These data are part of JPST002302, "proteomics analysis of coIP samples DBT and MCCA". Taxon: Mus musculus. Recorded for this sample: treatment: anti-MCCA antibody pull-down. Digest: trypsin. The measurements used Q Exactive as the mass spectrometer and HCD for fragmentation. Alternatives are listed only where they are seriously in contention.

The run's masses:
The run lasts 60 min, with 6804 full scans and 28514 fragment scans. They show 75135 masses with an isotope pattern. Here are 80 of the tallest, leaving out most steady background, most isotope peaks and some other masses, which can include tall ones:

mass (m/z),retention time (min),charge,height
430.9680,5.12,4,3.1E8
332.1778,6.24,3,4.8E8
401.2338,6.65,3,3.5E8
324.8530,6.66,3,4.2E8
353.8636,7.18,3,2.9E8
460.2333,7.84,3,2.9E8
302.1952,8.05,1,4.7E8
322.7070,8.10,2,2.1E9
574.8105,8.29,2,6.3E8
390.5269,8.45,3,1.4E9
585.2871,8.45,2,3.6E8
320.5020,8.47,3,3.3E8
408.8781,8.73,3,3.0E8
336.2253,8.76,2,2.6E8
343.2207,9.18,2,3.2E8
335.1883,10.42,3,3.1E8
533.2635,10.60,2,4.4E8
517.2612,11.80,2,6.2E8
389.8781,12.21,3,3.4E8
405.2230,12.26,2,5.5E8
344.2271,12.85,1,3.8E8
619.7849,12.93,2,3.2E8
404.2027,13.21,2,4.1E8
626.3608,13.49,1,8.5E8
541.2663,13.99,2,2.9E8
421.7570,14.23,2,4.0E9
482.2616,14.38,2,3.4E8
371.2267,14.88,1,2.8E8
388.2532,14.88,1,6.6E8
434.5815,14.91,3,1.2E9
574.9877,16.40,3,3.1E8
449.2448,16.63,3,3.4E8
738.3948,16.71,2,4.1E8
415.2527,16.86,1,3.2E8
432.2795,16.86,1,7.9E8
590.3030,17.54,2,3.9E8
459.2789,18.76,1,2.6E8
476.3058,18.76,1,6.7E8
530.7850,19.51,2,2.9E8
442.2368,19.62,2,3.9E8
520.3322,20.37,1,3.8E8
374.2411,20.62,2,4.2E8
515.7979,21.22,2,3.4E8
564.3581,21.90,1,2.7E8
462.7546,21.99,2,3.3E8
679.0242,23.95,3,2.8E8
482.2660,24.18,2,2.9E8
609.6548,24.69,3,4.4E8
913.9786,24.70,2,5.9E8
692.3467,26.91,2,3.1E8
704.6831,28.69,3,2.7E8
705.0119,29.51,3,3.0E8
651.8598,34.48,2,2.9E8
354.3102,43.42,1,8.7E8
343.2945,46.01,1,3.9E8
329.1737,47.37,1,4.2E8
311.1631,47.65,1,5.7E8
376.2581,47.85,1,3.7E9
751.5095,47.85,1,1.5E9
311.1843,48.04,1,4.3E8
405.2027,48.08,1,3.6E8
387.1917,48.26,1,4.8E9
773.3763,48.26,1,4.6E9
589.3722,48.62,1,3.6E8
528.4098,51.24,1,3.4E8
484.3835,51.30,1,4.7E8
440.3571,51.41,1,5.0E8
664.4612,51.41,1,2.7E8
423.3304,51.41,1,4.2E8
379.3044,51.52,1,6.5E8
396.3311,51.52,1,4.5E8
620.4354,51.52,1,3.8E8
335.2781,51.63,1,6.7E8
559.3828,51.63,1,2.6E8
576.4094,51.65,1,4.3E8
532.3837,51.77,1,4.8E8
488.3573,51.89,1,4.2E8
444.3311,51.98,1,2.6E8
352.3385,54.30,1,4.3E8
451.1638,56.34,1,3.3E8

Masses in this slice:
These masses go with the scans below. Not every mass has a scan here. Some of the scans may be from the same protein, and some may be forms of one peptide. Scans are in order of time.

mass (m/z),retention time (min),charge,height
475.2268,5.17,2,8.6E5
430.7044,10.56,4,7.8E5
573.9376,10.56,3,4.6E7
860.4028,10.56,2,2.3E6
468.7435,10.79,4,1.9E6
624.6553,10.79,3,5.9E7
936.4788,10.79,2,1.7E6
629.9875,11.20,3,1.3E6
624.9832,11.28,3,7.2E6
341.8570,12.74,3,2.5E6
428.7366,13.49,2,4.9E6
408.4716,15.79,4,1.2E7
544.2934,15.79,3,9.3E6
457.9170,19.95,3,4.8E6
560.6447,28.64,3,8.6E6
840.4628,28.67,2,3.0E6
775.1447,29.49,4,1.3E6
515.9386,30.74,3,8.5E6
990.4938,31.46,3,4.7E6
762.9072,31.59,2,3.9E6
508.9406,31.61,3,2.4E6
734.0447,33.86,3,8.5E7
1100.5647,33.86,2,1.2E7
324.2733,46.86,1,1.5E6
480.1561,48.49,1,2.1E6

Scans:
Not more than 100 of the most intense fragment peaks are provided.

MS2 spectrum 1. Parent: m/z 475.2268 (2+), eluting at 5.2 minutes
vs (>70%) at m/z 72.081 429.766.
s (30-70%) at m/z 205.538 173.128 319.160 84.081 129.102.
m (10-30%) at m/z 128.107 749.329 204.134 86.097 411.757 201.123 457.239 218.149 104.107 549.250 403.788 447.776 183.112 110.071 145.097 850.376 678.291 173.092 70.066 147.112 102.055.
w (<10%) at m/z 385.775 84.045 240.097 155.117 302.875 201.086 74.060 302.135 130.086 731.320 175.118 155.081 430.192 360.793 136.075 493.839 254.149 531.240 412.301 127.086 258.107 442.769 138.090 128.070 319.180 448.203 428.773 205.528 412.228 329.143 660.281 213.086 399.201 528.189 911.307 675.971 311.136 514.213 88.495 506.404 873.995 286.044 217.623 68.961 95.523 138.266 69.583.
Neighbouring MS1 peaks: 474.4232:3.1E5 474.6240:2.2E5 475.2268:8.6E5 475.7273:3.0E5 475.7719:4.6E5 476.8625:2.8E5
Assignments:
| m/z | ion |
|---|---|
| 147.11 | y1+ +K |
| 204.13 | y2+ +G |
| 319.16 | y3+ +N[Deamidated] |
| 448.20 | y4+ +E |
| 549.25 | y5+ +T |
| 678.29 | y6+ +E |
| 749.33 | y7+ +A |
| 850.38 | y8+ +T |
| 201.12 | b2+ +VT |
| 129.10 | y1-H2O+ |
| 130.09 | y1-NH3+ |
| 302.14 | y3-NH3+ |
| 430.19 | y4-H2O+ |
| 531.24 | y5-H2O+ |
| 660.28 | y6-H2O+ |
| 731.32 | y7-H2O+ |
| 183.11 | b2-H2O+ |
| 254.15 | b3-H2O+ |
| 173.13 | a2+ |
| 72.08 | immonium V |
| 74.06 | immonium T |
| 84.05 | immonium E-H2O |
| 84.08 | immonium K-NH3 |
| 102.06 | immonium E |
Interpretation: VTAETEN[Deamidated]GK [99%]
From: Myosin-6 (Myh6, Q02566) (or a close relative)

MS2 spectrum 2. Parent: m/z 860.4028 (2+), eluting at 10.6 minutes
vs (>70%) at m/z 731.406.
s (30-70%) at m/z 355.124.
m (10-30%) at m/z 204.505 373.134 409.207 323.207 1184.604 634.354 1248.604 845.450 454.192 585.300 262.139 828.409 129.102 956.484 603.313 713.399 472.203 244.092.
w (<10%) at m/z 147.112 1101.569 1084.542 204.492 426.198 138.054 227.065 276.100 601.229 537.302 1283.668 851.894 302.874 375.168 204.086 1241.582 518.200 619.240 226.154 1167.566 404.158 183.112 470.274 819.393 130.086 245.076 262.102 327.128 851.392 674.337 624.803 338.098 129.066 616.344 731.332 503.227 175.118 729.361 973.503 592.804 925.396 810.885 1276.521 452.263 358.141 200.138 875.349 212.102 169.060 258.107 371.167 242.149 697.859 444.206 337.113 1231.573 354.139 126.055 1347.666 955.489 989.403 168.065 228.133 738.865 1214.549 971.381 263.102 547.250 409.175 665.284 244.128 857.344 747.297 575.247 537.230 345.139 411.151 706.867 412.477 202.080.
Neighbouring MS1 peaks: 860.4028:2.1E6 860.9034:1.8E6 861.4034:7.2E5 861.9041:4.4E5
Assignments:
| m/z | ion |
|---|---|
| 147.11 | y1+ +K |
| 262.14 | y2+ +D |
| 409.21 | y3+ +F |
| 537.30 | y4+ +K |
| 634.35 | y5+ +P |
| 731.41 | y6+ +P |
| 845.45 | y7+ +N |
| 973.50 | y8+ +Q |
| 1101.57 | y9+ +Q |
| 1248.60 | y10+ +M[Oxidation] |
| 624.80 | y10++ |
| 1347.67 | y11+ +V |
| 674.34 | y11++ |
| 245.08 | b2+ +ED |
| 373.13 | b3+ +Q |
| 472.20 | b4+ +V |
| 619.24 | b5+ +M[Oxidation] |
| 747.30 | b6+ +Q |
| 875.35 | b7+ +Q |
| 989.40 | b8+ +N |
| 129.10 | y1-H2O+ |
| 130.09 | y1-NH3+ |
| 244.13 | y2-H2O+ |
| 616.34 | y5-H2O+ |
| 713.40 | y6-H2O+ |
| 955.49 | y8-H2O+ |
| 956.48 | y8-NH3+ |
| 1084.54 | y9-NH3+ |
| 1184.60 | y10-CH4SO+ |
| 1231.57 | y10-NH3+ |
| 592.80 | y10-CH4SO++ |
| 1283.67 | y11-CH4SO+ |
| 729.36 | y12-H2O++ |
| 227.07 | b2-H2O+ |
| 355.12 | b3-H2O+ |
| 454.19 | b4-H2O+ |
| 601.23 | b5-H2O+ |
| 857.34 | b7-H2O+ |
| 925.40 | b8-CH4SO+ |
| 971.38 | b8-H2O+ |
| 345.14 | a3+ |
| 444.21 | a4+ |
| 851.39 | precursor-H2O++ |
| 851.89 | precursor-NH3++ |
| 200.14 | QV-CO internal |
| 212.10 | NP internal |
| 226.15 | PK internal |
| 228.13 | QV internal |
| 244.09 | DQ internal |
| 263.10 | FD internal |
| 276.10 | M[Oxidation]Q internal |
| 323.21 | PPK internal |
| 371.17 | QQN internal |
| 375.17 | QVM[Oxidation] internal |
| 404.16 | M[Oxidation]QQ internal |
| 470.27 | PPKF internal |
| 503.23 | QVM[Oxidation]Q internal |
| 518.20 | M[Oxidation]QQN internal |
| 585.30 | PPKFD internal |
Interpretation: EDQVM[Oxidation]QQNPPKFDK [99%]
From: Myosin-6 (Myh6, Q02566) (or a close relative)

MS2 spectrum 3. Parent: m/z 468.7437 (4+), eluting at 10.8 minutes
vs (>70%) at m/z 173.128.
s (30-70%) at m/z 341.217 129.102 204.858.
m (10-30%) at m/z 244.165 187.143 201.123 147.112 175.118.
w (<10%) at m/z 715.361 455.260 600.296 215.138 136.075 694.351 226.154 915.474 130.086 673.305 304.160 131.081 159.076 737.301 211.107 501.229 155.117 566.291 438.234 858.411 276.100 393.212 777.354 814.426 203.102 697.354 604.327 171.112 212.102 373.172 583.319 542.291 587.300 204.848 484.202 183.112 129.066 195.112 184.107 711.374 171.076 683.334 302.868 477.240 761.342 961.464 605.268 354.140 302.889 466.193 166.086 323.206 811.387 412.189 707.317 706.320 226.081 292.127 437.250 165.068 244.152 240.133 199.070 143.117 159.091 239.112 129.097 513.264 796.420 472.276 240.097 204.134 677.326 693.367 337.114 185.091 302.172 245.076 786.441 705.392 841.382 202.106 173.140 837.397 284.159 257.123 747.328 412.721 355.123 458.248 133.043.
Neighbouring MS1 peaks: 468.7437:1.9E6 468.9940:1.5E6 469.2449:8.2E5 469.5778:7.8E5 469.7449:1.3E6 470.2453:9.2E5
Assignments:
| m/z | ion |
|---|---|
| 147.11 | y1+ +K |
| 244.17 | y2+ +P |
| 341.22 | y3+ +P |
| 171.11 | y3++ |
| 455.26 | y4+ +N |
| 583.32 | y5+ +Q |
| 711.37 | y6+ +Q |
| 858.41 | y7+ +M[Oxidation] |
| 201.12 | b2+ +TV |
| 302.17 | b3+ +T |
| 915.47 | b8+ |
| 129.10 | y1-H2O+ |
| 130.09 | y1-NH3+ |
| 226.15 | y2-H2O+ |
| 323.21 | y3-H2O+ |
| 437.25 | y4-H2O+ |
| 438.23 | y4-NH3+ |
| 566.29 | y5-NH3+ |
| 694.35 | y6-NH3+ |
| 841.38 | y7-NH3+ |
| 183.11 | b2-H2O+ |
| 284.16 | b3-H2O+ |
| 173.13 | a2+ |
| 184.11 | NP-CO internal |
| 187.14 | TI-CO internal |
| 195.11 | PP internal |
| 212.10 | NP internal |
| 215.14 | TI internal |
| 245.08 | ED internal |
| 257.12 | QQ internal |
| 276.10 | M[Oxidation]Q internal |
| 373.17 | KED internal |
| 472.28 | TIKE internal |
| 501.23 | KEDQ internal |
Interpretation: TVTIKEDQVM[Oxidation]QQNPPK [99%]
From: Myosin-6 (Myh6, Q02566)

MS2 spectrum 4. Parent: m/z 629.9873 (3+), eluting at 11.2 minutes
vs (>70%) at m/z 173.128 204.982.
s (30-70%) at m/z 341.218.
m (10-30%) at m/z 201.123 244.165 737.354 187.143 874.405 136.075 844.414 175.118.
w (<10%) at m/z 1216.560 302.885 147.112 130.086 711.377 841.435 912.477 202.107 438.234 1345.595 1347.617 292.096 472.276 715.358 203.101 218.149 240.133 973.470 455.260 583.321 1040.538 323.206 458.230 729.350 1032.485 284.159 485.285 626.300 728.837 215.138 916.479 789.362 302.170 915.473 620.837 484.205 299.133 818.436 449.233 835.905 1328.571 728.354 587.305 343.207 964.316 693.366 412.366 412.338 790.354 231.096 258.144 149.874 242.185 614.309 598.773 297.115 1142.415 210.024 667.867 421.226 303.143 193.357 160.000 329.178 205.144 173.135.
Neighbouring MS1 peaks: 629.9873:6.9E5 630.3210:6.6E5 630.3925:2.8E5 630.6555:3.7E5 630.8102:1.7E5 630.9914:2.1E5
Relative to scan 3, this peptide measures about 15.99 Da heavier. Shared peaks include that scan's b3+, b8+, y1+, y2+, y3+, y4+, y5+ and y6+. Moved by the same mass: scan 3's y7+ to 874.41.
Assignments:
| m/z | ion |
|---|---|
| 147.11 | y1+ +K |
| 244.17 | y2+ +P |
| 341.22 | y3+ +P |
| 455.26 | y4+ +N |
| 583.32 | y5+ +Q |
| 711.38 | y6+ +Q |
| 874.41 | y7+ +M[Dioxidation] |
| 973.47 | y8+ +V |
| 1216.56 | y10+ +DQ |
| 1345.60 | y11+ +E |
| 737.35 | y12++ +K |
| 844.41 | y14++ +TI |
| 201.12 | b2+ +TV |
| 302.17 | b3+ +T |
| 915.47 | b8+ |
| 130.09 | y1-NH3+ |
| 323.21 | y3-H2O+ |
| 438.23 | y4-NH3+ |
| 1328.57 | y11-NH3+ |
| 728.35 | y12-H2O++ |
| 728.84 | y12-NH3++ |
| 835.91 | y14-NH3++ |
| 284.16 | b3-H2O+ |
| 449.23 | b8-H2O++ |
| 173.13 | a2+ |
| 187.14 | TI-CO internal |
| 215.14 | TI internal |
| 240.13 | KE-H2O internal |
| 242.19 | IK internal |
| 258.14 | KE internal |
| 292.10 | M[Dioxidation]Q internal |
| 472.28 | TIKE internal |
| 916.48 | b8+ isotope |
Interpretation: TVTIKEDQVM[Dioxidation]QQNPPK [90%]
From: Myosin-6 (Myh6, Q02566)

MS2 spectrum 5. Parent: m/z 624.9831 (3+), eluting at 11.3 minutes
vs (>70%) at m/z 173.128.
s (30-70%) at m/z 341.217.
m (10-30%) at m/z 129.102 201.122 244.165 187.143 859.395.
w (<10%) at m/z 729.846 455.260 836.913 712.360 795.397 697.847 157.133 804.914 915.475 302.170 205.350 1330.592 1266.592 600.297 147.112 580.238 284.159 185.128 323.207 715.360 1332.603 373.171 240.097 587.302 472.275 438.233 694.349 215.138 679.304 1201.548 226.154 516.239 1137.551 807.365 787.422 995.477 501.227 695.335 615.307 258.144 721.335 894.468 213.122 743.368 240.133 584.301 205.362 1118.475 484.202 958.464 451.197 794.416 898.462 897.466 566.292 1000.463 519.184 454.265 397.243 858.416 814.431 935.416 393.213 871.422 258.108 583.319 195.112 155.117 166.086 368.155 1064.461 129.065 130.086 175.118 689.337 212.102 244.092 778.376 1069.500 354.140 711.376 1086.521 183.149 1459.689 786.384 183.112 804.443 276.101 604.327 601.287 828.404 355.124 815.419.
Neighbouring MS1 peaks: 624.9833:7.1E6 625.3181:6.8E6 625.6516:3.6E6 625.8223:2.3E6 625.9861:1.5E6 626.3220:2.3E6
Relative to scan 3, this peptide measures about 0.98 Da heavier. The peaks in common include scan 3's b2+, b3+, b8+, y1+, y2+, y3+ and y4+. Moved by the same mass: that scan's y5+ to 584.30, y6+ to 712.36, y7+ to 859.40.
Assignments:
| m/z | ion |
|---|---|
| 147.11 | y1+ +K |
| 244.17 | y2+ +P |
| 341.22 | y3+ +P |
| 455.26 | y4+ +N |
| 584.30 | y5+ +Q[Deamidated] |
| 712.36 | y6+ +Q |
| 859.40 | y7+ +M[Oxidation] |
| 958.46 | y8+ +V |
| 1086.52 | y9+ +Q |
| 1201.55 | y10+ +D |
| 1330.59 | y11+ +E |
| 729.85 | y12++ +K |
| 786.38 | y13++ +I |
| 836.91 | y14++ +T |
| 201.12 | b2+ +TV |
| 302.17 | b3+ +T |
| 787.42 | b7+ |
| 915.48 | b8+ +Q |
| 129.10 | y1-H2O+ |
| 130.09 | y1-NH3+ |
| 226.15 | y2-H2O+ |
| 323.21 | y3-H2O+ |
| 438.23 | y4-NH3+ |
| 695.34 | y6-NH3+ |
| 795.40 | y7-CH4SO+ |
| 894.47 | y8-CH4SO+ |
| 1069.50 | y9-NH3+ |
| 1137.55 | y10-CH4SO+ |
| 1266.59 | y11-CH4SO+ |
| 697.85 | y12-CH4SO++ |
| 721.34 | y12-NH3++ |
| 804.91 | y14-CH4SO++ |
| 828.40 | y14-NH3++ |
| 183.11 | b2-H2O+ |
| 284.16 | b3-H2O+ |
| 397.24 | b4-H2O+ |
| 897.47 | b8-H2O+ |
| 173.13 | a2+ |
| 187.14 | TI-CO internal |
| 195.11 | PP internal |
| 212.10 | NP internal |
| 215.14 | TI internal |
| 240.13 | KE-H2O internal |
| 244.09 | DQ internal |
| 258.11 | QQ[Deamidated] internal |
| 258.14 | KE internal |
| 276.10 | M[Oxidation]Q internal |
| 373.17 | KED internal |
| 472.28 | TIKE internal |
| 501.23 | KEDQ internal |
| 519.18 | M[Oxidation]QQ[Deamidated]N internal |
| 898.46 | b8-H2O+ isotope |
Interpretation: TVTIKEDQVM[Oxidation]QQ[Deamidated]NPPK [55%] or TVTIKEDQVM[Oxidation]Q[Deamidated]QNPPK [45%]
From: Myosin-6 (Myh6, Q02566)

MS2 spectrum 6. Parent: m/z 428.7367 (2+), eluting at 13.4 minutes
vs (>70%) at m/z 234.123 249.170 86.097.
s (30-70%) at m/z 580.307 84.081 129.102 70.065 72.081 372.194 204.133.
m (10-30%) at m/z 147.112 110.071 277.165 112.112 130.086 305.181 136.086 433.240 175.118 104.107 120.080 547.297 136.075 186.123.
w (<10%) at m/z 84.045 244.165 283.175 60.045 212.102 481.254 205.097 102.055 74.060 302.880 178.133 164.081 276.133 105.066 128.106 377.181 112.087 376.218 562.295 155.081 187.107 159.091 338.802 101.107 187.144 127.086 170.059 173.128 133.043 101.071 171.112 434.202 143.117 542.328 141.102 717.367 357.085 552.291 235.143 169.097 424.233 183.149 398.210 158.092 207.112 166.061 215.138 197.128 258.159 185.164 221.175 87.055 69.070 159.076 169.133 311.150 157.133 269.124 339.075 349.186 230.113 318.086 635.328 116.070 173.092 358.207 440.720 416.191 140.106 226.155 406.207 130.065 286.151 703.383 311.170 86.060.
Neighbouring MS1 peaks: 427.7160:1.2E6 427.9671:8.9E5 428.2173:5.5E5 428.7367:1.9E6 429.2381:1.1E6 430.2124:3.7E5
Assignments:
| m/z | ion |
|---|---|
| 147.11 | y1+ +K |
| 204.13 | y2+ +G |
| 305.18 | y3+ +T |
| 376.22 | y4+ +A |
| 433.24 | y5+ +G |
| 580.31 | y6+ +F |
| 717.37 | y7+ +H |
| 140.11 | b1+ +[Delta:H(2)C(2)]-I |
| 277.17 | b2+ +H |
| 424.23 | b3+ +F |
| 481.25 | b4+ +G |
| 552.29 | b5+ +A |
| 129.10 | y1-H2O+ |
| 130.09 | y1-NH3+ |
| 186.12 | y2-H2O+ |
| 187.11 | y2-NH3+ |
| 358.21 | y4-H2O+ |
| 562.30 | y6-H2O+ |
| 635.33 | b6-H2O+ |
| 112.11 | a1+ |
| 249.17 | a2+ |
| 155.08 | AT-H2O internal |
| 159.08 | TG internal |
| 173.09 | AT internal |
| 205.10 | FG internal |
| 212.10 | GAT-H2O internal |
| 230.11 | GAT internal |
| 276.13 | FGA internal |
| 377.18 | FGAT internal |
| 74.06 | immonium T |
| 84.08 | immonium K-NH3 |
| 86.10 | immonium L/I |
| 101.11 | immonium K |
| 110.07 | immonium H |
| 120.08 | immonium F |
Interpretation: [Delta:H(2)C(2)]-IHFGATGK [85%] or something else [15%]
From: Myosin-6 (Myh6, Q02566) (or a close relative)

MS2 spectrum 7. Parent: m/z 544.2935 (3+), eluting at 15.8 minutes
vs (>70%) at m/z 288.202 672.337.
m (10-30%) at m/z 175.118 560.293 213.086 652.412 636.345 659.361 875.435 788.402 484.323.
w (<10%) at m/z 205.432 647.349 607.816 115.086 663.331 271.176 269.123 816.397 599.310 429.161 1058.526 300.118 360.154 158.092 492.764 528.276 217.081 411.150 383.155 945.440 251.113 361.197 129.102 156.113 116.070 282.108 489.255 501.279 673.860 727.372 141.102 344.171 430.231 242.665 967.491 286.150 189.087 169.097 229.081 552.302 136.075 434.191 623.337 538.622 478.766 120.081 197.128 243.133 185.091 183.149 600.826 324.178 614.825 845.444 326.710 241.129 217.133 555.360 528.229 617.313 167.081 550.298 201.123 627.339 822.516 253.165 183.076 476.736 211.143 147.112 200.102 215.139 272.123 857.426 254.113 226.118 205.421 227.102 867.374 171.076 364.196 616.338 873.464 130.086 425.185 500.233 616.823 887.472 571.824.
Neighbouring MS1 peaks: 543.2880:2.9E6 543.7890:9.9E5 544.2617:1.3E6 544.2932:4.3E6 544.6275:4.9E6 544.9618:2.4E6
Assignments:
| m/z | ion |
|---|---|
| 175.12 | y1+ +R |
| 288.20 | y2+ +I |
| 550.30 | y4+ +FD |
| 647.35 | y5+ +P |
| 324.18 | y5++ |
| 552.30 | y9++ |
| 616.82 | y10++ +E |
| 501.28 | y12+++ +RL |
| 286.15 | b2+ +ER |
| 528.28 | b4+ +LE |
| 599.31 | b5+ +A |
| 727.37 | b6+ +Q |
| 492.76 | b8++ +TR |
| 614.83 | b10++ +PF |
| 672.34 | b11++ +D |
| 158.09 | y1-NH3+ |
| 271.18 | y2-NH3+ |
| 887.47 | y7-NH3+ |
| 607.82 | y10-H2O++ |
| 269.12 | b2-NH3+ |
| 967.49 | b8-NH3+ |
| 663.33 | b11-H2O++ |
| 538.62 | precursor-NH3+++ |
| 200.10 | AQ internal |
| 215.14 | LE-CO internal |
| 243.13 | LE internal |
| 360.15 | PFD internal |
| 120.08 | immonium F |
Interpretation: ERLEAQTRPFDIR [99%]
From: Myosin-6 (Myh6, Q02566)

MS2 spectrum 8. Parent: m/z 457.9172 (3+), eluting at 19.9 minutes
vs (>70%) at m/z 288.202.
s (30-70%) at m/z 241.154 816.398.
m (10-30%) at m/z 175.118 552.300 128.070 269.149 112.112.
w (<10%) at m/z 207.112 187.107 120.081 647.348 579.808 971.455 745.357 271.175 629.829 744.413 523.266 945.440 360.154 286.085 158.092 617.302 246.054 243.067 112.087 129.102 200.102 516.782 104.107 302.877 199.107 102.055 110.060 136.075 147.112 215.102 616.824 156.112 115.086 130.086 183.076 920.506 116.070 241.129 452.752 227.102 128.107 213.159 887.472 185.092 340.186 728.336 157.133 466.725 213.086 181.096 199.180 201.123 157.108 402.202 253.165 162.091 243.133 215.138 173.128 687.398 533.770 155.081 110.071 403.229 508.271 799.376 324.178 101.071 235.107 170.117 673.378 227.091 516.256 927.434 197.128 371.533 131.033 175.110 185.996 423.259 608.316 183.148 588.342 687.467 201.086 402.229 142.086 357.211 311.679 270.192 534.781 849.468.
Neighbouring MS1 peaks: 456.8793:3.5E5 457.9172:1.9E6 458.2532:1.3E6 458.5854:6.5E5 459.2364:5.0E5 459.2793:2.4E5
Relative to scan 7, the neutral mass is about 259.13 Da lighter. The peaks in common include scan 7's y1+, y2+, y5+, y5++, y9++ and y10++. Shifted by that mass: that scan's b4+ to 269.15 (b2+ here), b5+ to 340.19 (b3+ here).
Assignments:
| m/z | ion |
|---|---|
| 175.12 | y1+ +R |
| 288.20 | y2+ +I |
| 403.23 | y3+ +D |
| 647.35 | y5+ +PF |
| 324.18 | y5++ |
| 402.23 | y6++ +R |
| 452.75 | y7++ +T |
| 516.78 | y8++ +Q |
| 552.30 | y9++ +A |
| 616.82 | y10++ +E |
| 269.15 | b2+ +[Delta:H(2)C(2)]-LE |
| 340.19 | b3+ +A |
| 157.11 | y1-H2O+ |
| 158.09 | y1-NH3+ |
| 270.19 | y2-H2O+ |
| 271.18 | y2-NH3+ |
| 887.47 | y7-NH3+ |
| 508.27 | y8-NH3++ |
| 533.77 | b9-H2O++ |
| 112.11 | a1+ |
| 241.15 | a2+ |
| 183.08 | EA-H2O internal |
| 200.10 | AQ internal |
| 201.09 | EA internal |
| 360.15 | PFD internal |
| 516.26 | RPFD internal |
| 101.07 | immonium Q |
| 102.06 | immonium E |
| 112.09 | immonium R-NH3 |
| 120.08 | immonium F |
Interpretation: [Delta:H(2)C(2)]-LEAQTRPFDIR [80%] or something else [20%]
From: Myosin-6 (Myh6, Q02566), if the peptide is right

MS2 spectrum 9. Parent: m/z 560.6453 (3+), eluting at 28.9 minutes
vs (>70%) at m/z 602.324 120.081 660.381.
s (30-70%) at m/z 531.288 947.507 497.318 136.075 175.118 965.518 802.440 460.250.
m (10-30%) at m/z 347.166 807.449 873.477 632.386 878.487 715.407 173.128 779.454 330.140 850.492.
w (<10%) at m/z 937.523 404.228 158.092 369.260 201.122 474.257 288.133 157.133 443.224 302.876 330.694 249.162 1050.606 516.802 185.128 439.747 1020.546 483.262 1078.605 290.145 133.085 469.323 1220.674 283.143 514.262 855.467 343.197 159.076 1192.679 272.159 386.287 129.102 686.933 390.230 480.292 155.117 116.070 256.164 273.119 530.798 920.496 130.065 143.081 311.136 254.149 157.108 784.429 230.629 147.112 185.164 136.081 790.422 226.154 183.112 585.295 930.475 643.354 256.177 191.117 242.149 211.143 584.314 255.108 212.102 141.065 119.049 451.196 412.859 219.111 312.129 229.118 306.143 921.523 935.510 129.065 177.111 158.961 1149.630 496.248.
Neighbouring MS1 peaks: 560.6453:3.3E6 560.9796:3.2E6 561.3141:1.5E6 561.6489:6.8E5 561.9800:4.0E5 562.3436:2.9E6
Assignments:
| m/z | ion |
|---|---|
| 175.12 | y1+ +R |
| 290.15 | y2+ +D |
| 347.17 | y3+ +G |
| 460.25 | y4+ +I |
| 230.63 | y4++ |
| 531.29 | y5+ +A |
| 602.32 | y6+ +A |
| 715.41 | y7+ +I |
| 802.44 | y8+ +S |
| 873.48 | y9+ +A |
| 1020.55 | y10+ +F |
| 256.18 | b2+ +RV |
| 369.26 | b3+ +I |
| 497.32 | b4+ +Q |
| 249.16 | b4++ |
| 660.38 | b5+ +Y |
| 330.69 | b5++ |
| 807.45 | b6+ +F |
| 404.23 | b6++ |
| 878.49 | b7+ +A |
| 439.75 | b7++ |
| 965.52 | b8+ +S |
| 483.26 | b8++ |
| 1078.61 | b9+ +I |
| 1149.63 | b10+ +A |
| 1220.67 | b11+ +A |
| 157.11 | y1-H2O+ |
| 158.09 | y1-NH3+ |
| 273.12 | y2-NH3+ |
| 330.14 | y3-NH3+ |
| 443.22 | y4-NH3+ |
| 514.26 | y5-NH3+ |
| 584.31 | y6-H2O+ |
| 585.30 | y6-NH3+ |
| 784.43 | y8-H2O+ |
| 855.47 | y9-H2O+ |
| 120.08 | b2-NH3++ |
| 480.29 | b4-NH3+ |
| 643.35 | b5-NH3+ |
| 790.42 | b6-NH3+ |
| 947.51 | b8-H2O+ |
| 474.26 | b8-H2O++ |
| 530.80 | b9-H2O++ |
| 469.32 | a4+ |
| 632.39 | a5+ |
| 779.45 | a6+ |
| 850.49 | a7+ |
| 937.52 | a8+ |
| 1050.61 | a9+ |
| 1192.68 | a11+ |
| 141.07 | AS-H2O internal |
| 143.08 | AA internal |
| 157.13 | IA-CO internal |
| 159.08 | AS internal |
| 173.13 | SI-CO internal |
| 183.11 | SI-H2O internal |
| 185.13 | IA internal |
| 191.12 | FA-CO internal |
| 201.12 | SI internal |
| 219.11 | FA internal |
| 242.15 | IQ internal |
| 254.15 | ASI-H2O internal |
| 256.16 | IAA internal |
| 272.16 | ASI internal |
| 283.14 | YF-CO internal |
| 288.13 | FAS-H2O internal |
| 306.14 | FAS internal |
| 311.14 | YF internal |
| 343.20 | ASIA internal |
| 136.08 | immonium Y |
Interpretation: RVIQYFASIAAIGDR [99%]
From: Myosin-6 (Myh6, Q02566)

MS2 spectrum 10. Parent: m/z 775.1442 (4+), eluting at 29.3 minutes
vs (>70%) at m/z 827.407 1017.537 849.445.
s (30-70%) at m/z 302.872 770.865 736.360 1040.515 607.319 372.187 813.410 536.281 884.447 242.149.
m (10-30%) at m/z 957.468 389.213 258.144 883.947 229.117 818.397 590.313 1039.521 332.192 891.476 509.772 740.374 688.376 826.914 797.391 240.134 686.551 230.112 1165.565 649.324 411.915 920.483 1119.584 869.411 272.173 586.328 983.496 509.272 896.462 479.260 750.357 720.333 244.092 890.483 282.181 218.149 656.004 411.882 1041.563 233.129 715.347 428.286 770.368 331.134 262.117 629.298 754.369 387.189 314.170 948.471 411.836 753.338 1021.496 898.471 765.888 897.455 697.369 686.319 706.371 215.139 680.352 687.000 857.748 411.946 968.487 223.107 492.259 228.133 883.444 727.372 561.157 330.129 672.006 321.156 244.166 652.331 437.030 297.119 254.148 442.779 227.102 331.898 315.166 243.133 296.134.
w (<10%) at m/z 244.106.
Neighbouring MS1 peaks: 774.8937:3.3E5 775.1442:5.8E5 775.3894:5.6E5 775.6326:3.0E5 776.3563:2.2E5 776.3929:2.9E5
Assignments:
| m/z | ion |
|---|---|
| 218.15 | y2+ +AK |
| 332.19 | y3+ +N |
| 389.21 | y4+ +G |
| 536.28 | y5+ +F |
| 607.32 | y6+ +A |
| 736.36 | y7+ +E |
| 849.45 | y8+ +L |
| 920.48 | y9+ +A |
| 1017.54 | y10+ +P |
| 509.27 | y10++ |
| 258.14 | b2+ +KE |
| 372.19 | b3+ +N |
| 649.32 | b12++ |
| 770.87 | b14++ +DQ |
| 827.41 | b15++ +I |
| 883.95 | b16++ +I |
| 983.50 | b18++ +QA |
| 656.00 | b18+++ |
| 1040.52 | b19++ +N |
| 315.17 | y3-NH3+ |
| 240.13 | b2-H2O+ |
| 818.40 | b15-H2O++ |
| 215.14 | TL internal |
| 242.15 | QI internal |
| 243.13 | LE internal |
| 244.09 | EN internal |
| 282.18 | PAL internal |
| 314.17 | ALE internal |
| 509.77 | y10++ isotope |
| 884.45 | b16++ isotope |
Interpretation: KENPN[Deamidated]ANKGTLEDQIIQANPALEAFGNAK as its M+1 isotope [90%]
From: Myosin-6 (Myh6, Q02566)

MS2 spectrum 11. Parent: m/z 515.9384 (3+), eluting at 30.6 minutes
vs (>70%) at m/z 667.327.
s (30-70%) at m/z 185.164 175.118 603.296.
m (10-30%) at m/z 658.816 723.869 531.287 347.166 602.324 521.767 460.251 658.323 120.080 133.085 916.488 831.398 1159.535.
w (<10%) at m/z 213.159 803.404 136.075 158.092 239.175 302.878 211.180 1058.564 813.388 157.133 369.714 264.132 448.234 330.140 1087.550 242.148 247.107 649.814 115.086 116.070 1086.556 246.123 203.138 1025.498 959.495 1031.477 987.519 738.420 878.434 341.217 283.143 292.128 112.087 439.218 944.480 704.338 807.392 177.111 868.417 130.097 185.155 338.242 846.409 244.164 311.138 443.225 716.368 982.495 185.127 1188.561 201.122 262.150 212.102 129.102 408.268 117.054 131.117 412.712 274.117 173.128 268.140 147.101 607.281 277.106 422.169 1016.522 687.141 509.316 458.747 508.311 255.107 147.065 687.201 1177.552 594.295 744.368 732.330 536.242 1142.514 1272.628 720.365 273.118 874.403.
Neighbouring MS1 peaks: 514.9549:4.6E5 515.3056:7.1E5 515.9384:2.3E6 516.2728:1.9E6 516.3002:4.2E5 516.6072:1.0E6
Assignments: no assignments
Interpretation: none found

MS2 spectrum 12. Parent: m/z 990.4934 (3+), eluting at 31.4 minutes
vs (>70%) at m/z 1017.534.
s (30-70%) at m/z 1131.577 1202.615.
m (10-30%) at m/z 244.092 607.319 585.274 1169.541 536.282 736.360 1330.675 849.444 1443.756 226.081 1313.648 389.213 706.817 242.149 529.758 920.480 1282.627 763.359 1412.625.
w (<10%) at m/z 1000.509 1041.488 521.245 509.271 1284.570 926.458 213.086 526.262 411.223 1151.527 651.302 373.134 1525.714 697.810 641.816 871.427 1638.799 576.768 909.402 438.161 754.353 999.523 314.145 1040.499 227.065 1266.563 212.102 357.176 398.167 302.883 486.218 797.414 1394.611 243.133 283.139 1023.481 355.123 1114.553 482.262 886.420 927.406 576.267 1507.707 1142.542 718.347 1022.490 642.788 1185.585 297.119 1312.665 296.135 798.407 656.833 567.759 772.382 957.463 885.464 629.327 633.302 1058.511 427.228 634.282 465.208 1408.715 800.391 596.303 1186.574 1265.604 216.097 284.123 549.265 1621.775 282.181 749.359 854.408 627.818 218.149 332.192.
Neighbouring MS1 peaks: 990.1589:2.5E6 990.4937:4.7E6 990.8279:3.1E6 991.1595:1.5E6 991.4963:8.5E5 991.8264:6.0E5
Assignments:
| m/z | ion |
|---|---|
| 218.15 | y2+ +AK |
| 332.19 | y3+ +N |
| 389.21 | y4+ +G |
| 536.28 | y5+ +F |
| 607.32 | y6+ +A |
| 736.36 | y7+ +E |
| 849.44 | y8+ +L |
| 920.48 | y9+ +A |
| 1017.53 | y10+ +P |
| 509.27 | y10++ |
| 1131.58 | y11+ +N |
| 1202.62 | y12+ +A |
| 1330.68 | y13+ +Q |
| 1443.76 | y14+ +I |
| 244.09 | b2+ +EN |
| 1040.50 | b10+ |
| 1169.54 | b11+ +E |
| 585.27 | b11++ |
| 1284.57 | b12+ +D |
| 642.79 | b12++ |
| 1412.63 | b13+ +Q |
| 706.82 | b13++ |
| 1525.71 | b14+ +I |
| 763.36 | b14++ |
| 1638.80 | b15+ +I |
| 718.35 | y7-H2O+ |
| 999.52 | y10-H2O+ |
| 1000.51 | y10-NH3+ |
| 1114.55 | y11-NH3+ |
| 1185.59 | y12-NH3+ |
| 1312.67 | y13-H2O+ |
| 1313.65 | y13-NH3+ |
| 656.83 | y13-H2O++ |
| 226.08 | b2-H2O+ |
| 227.07 | b2-NH3+ |
| 438.16 | b4-H2O+ |
| 909.40 | b9-H2O+ |
| 1022.49 | b10-H2O+ |
| 1023.48 | b10-NH3+ |
| 1151.53 | b11-H2O+ |
| 576.27 | b11-H2O++ |
| 1266.56 | b12-H2O+ |
| 1394.61 | b13-H2O+ |
| 697.81 | b13-H2O++ |
| 1507.71 | b14-H2O+ |
| 754.35 | b14-H2O++ |
| 1621.78 | b15-NH3+ |
| 216.10 | a2+ |
| 212.10 | NP internal |
| 213.09 | PN[Deamidated] internal |
| 242.15 | QI internal |
| 243.13 | LE internal |
| 282.18 | PAL internal |
| 283.14 | ANP internal |
| 284.12 | PN[Deamidated]A internal |
| 314.15 | QAN internal |
| 355.12 | EDQ-H2O internal |
| 357.18 | DQI internal |
| 373.13 | EDQ internal |
| 398.17 | NPN[Deamidated]A internal |
| 411.22 | PALE internal |
| 427.23 | IQAN internal |
| 482.26 | PALEA internal |
| 486.22 | LEDQ internal |
| 526.26 | PN[Deamidated]ANK internal |
| 629.33 | PALEAF internal |
| 576.77 | b11-H2O++ isotope |
Interpretation: ENPN[Deamidated]ANKGTLEDQIIQANPALEAFGNAK as its M+1 isotope [90%]
From: Myosin-6 (Myh6, Q02566)

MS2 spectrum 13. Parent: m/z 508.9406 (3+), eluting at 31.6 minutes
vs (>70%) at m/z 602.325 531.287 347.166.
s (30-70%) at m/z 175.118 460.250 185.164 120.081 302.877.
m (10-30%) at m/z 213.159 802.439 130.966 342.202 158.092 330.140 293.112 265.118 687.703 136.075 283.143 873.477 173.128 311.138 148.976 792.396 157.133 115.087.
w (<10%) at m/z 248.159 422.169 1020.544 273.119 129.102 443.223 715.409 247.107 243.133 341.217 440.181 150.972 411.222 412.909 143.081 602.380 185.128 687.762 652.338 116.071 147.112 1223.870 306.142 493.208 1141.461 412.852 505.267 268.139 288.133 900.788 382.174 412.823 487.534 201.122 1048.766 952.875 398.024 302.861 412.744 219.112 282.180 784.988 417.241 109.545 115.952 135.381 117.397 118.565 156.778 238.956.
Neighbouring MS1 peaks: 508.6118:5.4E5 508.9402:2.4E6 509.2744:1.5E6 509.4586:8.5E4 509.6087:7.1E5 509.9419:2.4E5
Against scan 9, this peptide measures about 155.11 Da lighter. The peaks in common include that scan's y3+, y4+, y5+, y6+, y7+, y8+, y9+ and y10+. Shifted by that mass: that scan's b4+ to 342.20 (b3+ here), b5+ to 505.27 (b4+ here), b6+ to 652.34 (b5+ here).
Assignments:
| m/z | ion |
|---|---|
| 175.12 | y1+ +R |
| 347.17 | y3+ +GD |
| 460.25 | y4+ +I |
| 531.29 | y5+ +A |
| 602.33 | y6+ +A |
| 715.41 | y7+ +I |
| 802.44 | y8+ +S |
| 873.48 | y9+ +A |
| 1020.54 | y10+ +F |
| 213.16 | b2+ +VI |
| 342.20 | b3+ +Q[Deamidated] |
| 505.27 | b4+ +Y |
| 652.34 | b5+ +F |
| 158.09 | y1-NH3+ |
| 273.12 | y2-NH3+ |
| 330.14 | y3-NH3+ |
| 443.22 | y4-NH3+ |
| 792.40 | b7-H2O+ |
| 185.16 | a2+ |
| 115.09 | AA-CO internal |
| 143.08 | AA internal |
| 157.13 | IA-CO internal |
| 173.13 | SI-CO internal |
| 185.13 | IA internal |
| 201.12 | SI internal |
| 219.11 | FA internal |
| 243.13 | IQ[Deamidated] internal |
| 265.12 | Q[Deamidated]Y-CO internal |
| 283.14 | YF-CO internal |
| 288.13 | FAS-H2O internal |
| 293.11 | Q[Deamidated]Y internal |
| 306.14 | FAS internal |
| 311.14 | YF internal |
| 382.17 | YFA internal |
| 440.18 | Q[Deamidated]YF internal |
| 120.08 | immonium F |
| 136.08 | immonium Y |
Interpretation: VIQ[Deamidated]YFASIAAIGDR [98%]
From: Myosin-6 (Myh6, Q02566)

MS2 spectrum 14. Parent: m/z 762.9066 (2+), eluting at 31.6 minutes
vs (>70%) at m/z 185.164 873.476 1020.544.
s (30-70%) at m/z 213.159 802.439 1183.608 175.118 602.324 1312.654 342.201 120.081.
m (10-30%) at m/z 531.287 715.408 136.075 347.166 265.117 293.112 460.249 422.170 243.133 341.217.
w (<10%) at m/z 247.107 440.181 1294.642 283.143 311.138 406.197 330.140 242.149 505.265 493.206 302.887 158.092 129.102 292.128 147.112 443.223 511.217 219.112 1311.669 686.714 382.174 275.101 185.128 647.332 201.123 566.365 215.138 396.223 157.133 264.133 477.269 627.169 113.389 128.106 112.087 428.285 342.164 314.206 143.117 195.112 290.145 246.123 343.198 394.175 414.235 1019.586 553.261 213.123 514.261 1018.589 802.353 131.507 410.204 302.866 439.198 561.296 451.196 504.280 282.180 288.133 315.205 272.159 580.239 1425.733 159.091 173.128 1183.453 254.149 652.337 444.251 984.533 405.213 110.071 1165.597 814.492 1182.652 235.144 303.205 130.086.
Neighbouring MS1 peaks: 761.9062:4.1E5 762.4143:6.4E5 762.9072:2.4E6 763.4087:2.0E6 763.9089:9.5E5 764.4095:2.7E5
Same neutral mass as scan 13, at another charge and at about the same time. The peaks in common include scan 13's y3+, y4+, y5+, y6+, y7+, y8+, y9+ and y10+.
Assignments:
| m/z | ion |
|---|---|
| 175.12 | y1+ +R |
| 290.15 | y2+ +D |
| 347.17 | y3+ +G |
| 460.25 | y4+ +I |
| 531.29 | y5+ +A |
| 602.32 | y6+ +A |
| 715.41 | y7+ +I |
| 802.44 | y8+ +S |
| 873.48 | y9+ +A |
| 1020.54 | y10+ +F |
| 1183.61 | y11+ +Y |
| 1312.65 | y12+ +Q[Deamidated] |
| 1425.73 | y13+ +I |
| 213.16 | b2+ +VI |
| 342.20 | b3+ +Q[Deamidated] |
| 505.27 | b4+ +Y |
| 652.34 | b5+ +F |
| 158.09 | y1-NH3+ |
| 330.14 | y3-NH3+ |
| 443.22 | y4-NH3+ |
| 514.26 | y5-NH3+ |
| 1165.60 | y11-H2O+ |
| 1294.64 | y12-H2O+ |
| 185.16 | a2+ |
| 314.21 | a3+ |
| 477.27 | a4+ |
| 157.13 | IA-CO internal |
| 173.13 | SI-CO internal |
| 185.13 | IA internal |
| 201.12 | SI internal |
| 215.14 | IQ[Deamidated]-CO internal |
| 219.11 | FA internal |
| 242.15 | AIG internal |
| 243.13 | IQ[Deamidated] internal |
| 254.15 | ASI-H2O internal |
| 265.12 | Q[Deamidated]Y-CO internal |
| 272.16 | ASI internal |
| 283.14 | YF-CO internal |
| 293.11 | Q[Deamidated]Y internal |
| 311.14 | YF internal |
| 343.20 | ASIA internal |
| 382.17 | YFA internal |
| 406.20 | IQ[Deamidated]Y internal |
| 440.18 | Q[Deamidated]YF internal |
| 511.22 | Q[Deamidated]YFA internal |
| 553.26 | IQ[Deamidated]YF internal |
| 112.09 | immonium R-NH3 |
| 120.08 | immonium F |
| 136.08 | immonium Y |
Interpretation: VIQ[Deamidated]YFASIAAIGDR [99%]
From: Myosin-6 (Myh6, Q02566)

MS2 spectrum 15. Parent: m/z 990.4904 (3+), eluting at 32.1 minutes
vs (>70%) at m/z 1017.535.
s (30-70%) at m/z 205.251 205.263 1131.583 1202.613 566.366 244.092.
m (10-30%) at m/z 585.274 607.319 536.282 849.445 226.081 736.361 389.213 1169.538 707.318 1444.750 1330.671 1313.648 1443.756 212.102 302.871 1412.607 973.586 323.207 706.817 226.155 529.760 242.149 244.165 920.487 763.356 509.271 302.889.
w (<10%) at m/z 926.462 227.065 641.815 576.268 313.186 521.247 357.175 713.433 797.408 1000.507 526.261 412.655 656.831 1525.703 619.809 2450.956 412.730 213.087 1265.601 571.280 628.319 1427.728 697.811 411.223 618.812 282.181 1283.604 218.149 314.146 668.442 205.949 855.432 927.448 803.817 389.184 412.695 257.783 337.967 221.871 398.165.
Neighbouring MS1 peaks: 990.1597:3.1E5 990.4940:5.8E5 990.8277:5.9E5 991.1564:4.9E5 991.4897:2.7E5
Assignments:
| m/z | ion |
|---|---|
| 218.15 | y2+ +AK |
| 389.21 | y4+ +GN |
| 536.28 | y5+ +F |
| 607.32 | y6+ +A |
| 736.36 | y7+ +E |
| 849.45 | y8+ +L |
| 920.49 | y9+ +A |
| 1017.54 | y10+ +P |
| 509.27 | y10++ |
| 1131.58 | y11+ +N |
| 1202.61 | y12+ +A |
| 1330.67 | y13+ +Q |
| 1443.76 | y14+ +I |
| 244.09 | b2+ +EN |
| 1169.54 | b11+ |
| 585.27 | b11++ |
| 706.82 | b13++ +DQ |
| 1525.70 | b14+ +I |
| 763.36 | b14++ |
| 1000.51 | y10-NH3+ |
| 1313.65 | y13-NH3+ |
| 656.83 | y13-H2O++ |
| 226.08 | b2-H2O+ |
| 227.07 | b2-NH3+ |
| 576.27 | b11-H2O++ |
| 697.81 | b13-H2O++ |
| 212.10 | NP internal |
| 213.09 | PN[Deamidated] internal |
| 242.15 | QI internal |
| 282.18 | PAL internal |
| 313.19 | IQA internal |
| 314.15 | QAN internal |
| 357.18 | DQI internal |
| 398.17 | NPN[Deamidated]A internal |
| 411.22 | PALE internal |
| 526.26 | PN[Deamidated]ANK internal |
| 707.32 | b13++ isotope |
| 1444.75 | y14+ isotope |
Interpretation: ENPN[Deamidated]ANKGTLEDQIIQANPALEAFGNAK as its M+1 isotope [90%]
From: Myosin-6 (Myh6, Q02566)

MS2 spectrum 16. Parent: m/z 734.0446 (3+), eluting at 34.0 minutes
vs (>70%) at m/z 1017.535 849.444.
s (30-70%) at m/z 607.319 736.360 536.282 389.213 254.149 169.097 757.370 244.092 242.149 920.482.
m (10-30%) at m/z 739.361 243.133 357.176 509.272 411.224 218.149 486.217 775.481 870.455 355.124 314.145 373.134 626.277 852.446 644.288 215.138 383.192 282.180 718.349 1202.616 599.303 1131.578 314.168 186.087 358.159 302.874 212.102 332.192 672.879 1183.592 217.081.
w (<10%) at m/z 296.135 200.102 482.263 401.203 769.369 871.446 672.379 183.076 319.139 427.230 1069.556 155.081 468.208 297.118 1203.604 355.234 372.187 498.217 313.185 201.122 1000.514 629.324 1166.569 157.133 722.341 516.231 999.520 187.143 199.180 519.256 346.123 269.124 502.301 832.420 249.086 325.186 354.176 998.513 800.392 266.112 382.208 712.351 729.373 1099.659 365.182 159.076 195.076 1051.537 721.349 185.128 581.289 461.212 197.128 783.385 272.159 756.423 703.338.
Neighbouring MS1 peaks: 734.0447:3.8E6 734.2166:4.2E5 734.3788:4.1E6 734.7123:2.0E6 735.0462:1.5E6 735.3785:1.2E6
Assignments:
| m/z | ion |
|---|---|
| 218.15 | y2+ +AK |
| 332.19 | y3+ +N |
| 389.21 | y4+ +G |
| 536.28 | y5+ +F |
| 607.32 | y6+ +A |
| 736.36 | y7+ +E |
| 849.44 | y8+ +L |
| 920.48 | y9+ +A |
| 1017.54 | y10+ +P |
| 509.27 | y10++ |
| 1131.58 | y11+ +N |
| 1202.62 | y12+ +A |
| 159.08 | b2+ +GT |
| 272.16 | b3+ +L |
| 401.20 | b4+ +E |
| 516.23 | b5+ +D |
| 644.29 | b6+ +Q |
| 757.37 | b7+ +I |
| 870.46 | b8+ +I |
| 998.51 | b9+ +Q |
| 1069.56 | b10+ +A |
| 1183.59 | b11+ +N |
| 201.12 | y2-NH3+ |
| 372.19 | y4-NH3+ |
| 519.26 | y5-NH3+ |
| 718.35 | y7-H2O+ |
| 832.42 | y8-NH3+ |
| 999.52 | y10-H2O+ |
| 1000.51 | y10-NH3+ |
| 254.15 | b3-H2O+ |
| 383.19 | b4-H2O+ |
| 498.22 | b5-H2O+ |
| 626.28 | b6-H2O+ |
| 739.36 | b7-H2O+ |
| 852.45 | b8-H2O+ |
| 1051.54 | b10-H2O+ |
| 1166.57 | b11-NH3+ |
| 729.37 | a7+ |
| 157.13 | AL-CO internal |
| 169.10 | PA internal |
| 185.13 | AL internal |
| 186.09 | AN internal |
| 187.14 | TL-CO internal |
| 197.13 | TL-H2O internal |
| 200.10 | QA internal |
| 212.10 | NP internal |
| 215.14 | TL internal |
| 242.15 | QI internal |
| 243.13 | LE internal |
| 244.09 | DQ internal |
| 282.18 | PAL internal |
| 313.19 | IQA internal |
| 314.15 | QAN internal |
| 314.17 | ALE internal |
| 319.14 | FGN internal |
| 354.18 | ANPA internal |
| 355.12 | EDQ-H2O internal |
| 355.23 | QII internal |
| 357.18 | DQI internal |
| 358.16 | LED internal |
| 373.13 | EDQ internal |
| 411.22 | PALE internal |
| 427.23 | IQAN internal |
| 482.26 | PALEA internal |
| 486.22 | LEDQ internal |
| 629.32 | PALEAF internal |
Interpretation: GTLEDQIIQANPALEAFGNAK [99%]
From: Myosin-6 (Myh6, Q02566) (or a close relative)

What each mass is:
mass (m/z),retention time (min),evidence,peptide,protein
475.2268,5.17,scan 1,VTAETEN[Deamidated]GK,Myh6 (or a close relative)
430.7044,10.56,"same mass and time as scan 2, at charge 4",EDQVM[Oxidation]QQNPPKFDK,Myh6 (or a close relative)
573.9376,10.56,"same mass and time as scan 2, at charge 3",EDQVM[Oxidation]QQNPPKFDK,Myh6 (or a close relative)
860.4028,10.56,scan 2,EDQVM[Oxidation]QQNPPKFDK,Myh6 (or a close relative)
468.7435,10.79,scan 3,TVTIKEDQVM[Oxidation]QQNPPK,Myh6
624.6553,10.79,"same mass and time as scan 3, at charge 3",TVTIKEDQVM[Oxidation]QQNPPK,Myh6
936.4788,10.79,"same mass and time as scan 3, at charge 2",TVTIKEDQVM[Oxidation]QQNPPK,Myh6
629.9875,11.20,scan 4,TVTIKEDQVM[Dioxidation]QQNPPK,Myh6
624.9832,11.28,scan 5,TVTIKEDQVM[Oxidation]QQ[Deamidated]NPPK (site uncertain),Myh6
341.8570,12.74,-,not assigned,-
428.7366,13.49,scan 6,[Delta:H(2)C(2)]-IHFGATGK,Myh6 (or a close relative)
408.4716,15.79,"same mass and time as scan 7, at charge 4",ERLEAQTRPFDIR,Myh6
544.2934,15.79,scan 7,ERLEAQTRPFDIR,Myh6
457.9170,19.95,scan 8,[Delta:H(2)C(2)]-LEAQTRPFDIR (uncertain),"Myh6, if the peptide is right"
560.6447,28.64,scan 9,RVIQYFASIAAIGDR,Myh6
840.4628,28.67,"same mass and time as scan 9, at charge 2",RVIQYFASIAAIGDR,Myh6
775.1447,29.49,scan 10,KENPN[Deamidated]ANKGTLEDQIIQANPALEAFGNAK as its M+1 isotope,Myh6
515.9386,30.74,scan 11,not assigned,-
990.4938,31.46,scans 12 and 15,ENPN[Deamidated]ANKGTLEDQIIQANPALEAFGNAK as its M+1 isotope,Myh6
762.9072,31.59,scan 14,VIQ[Deamidated]YFASIAAIGDR,Myh6
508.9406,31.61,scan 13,VIQ[Deamidated]YFASIAAIGDR,Myh6
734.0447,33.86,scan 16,GTLEDQIIQANPALEAFGNAK,Myh6 (or a close relative)
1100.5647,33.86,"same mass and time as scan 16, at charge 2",GTLEDQIIQANPALEAFGNAK,Myh6 (or a close relative)
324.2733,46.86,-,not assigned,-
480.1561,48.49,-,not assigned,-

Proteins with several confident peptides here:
- Scans 1, 2, 3, 4, 5, 6, 7, 9, 10, 12, 13, 14, 15 and 16: 10 peptides of Myosin-6 (Myh6, Q02566). These scans cover residues 22-34, 59-86, 190-204, 207-235 and 251-258 of its 1938 residues. 4 of the peptides could also come from a close relative. Scan 8 may belong here too.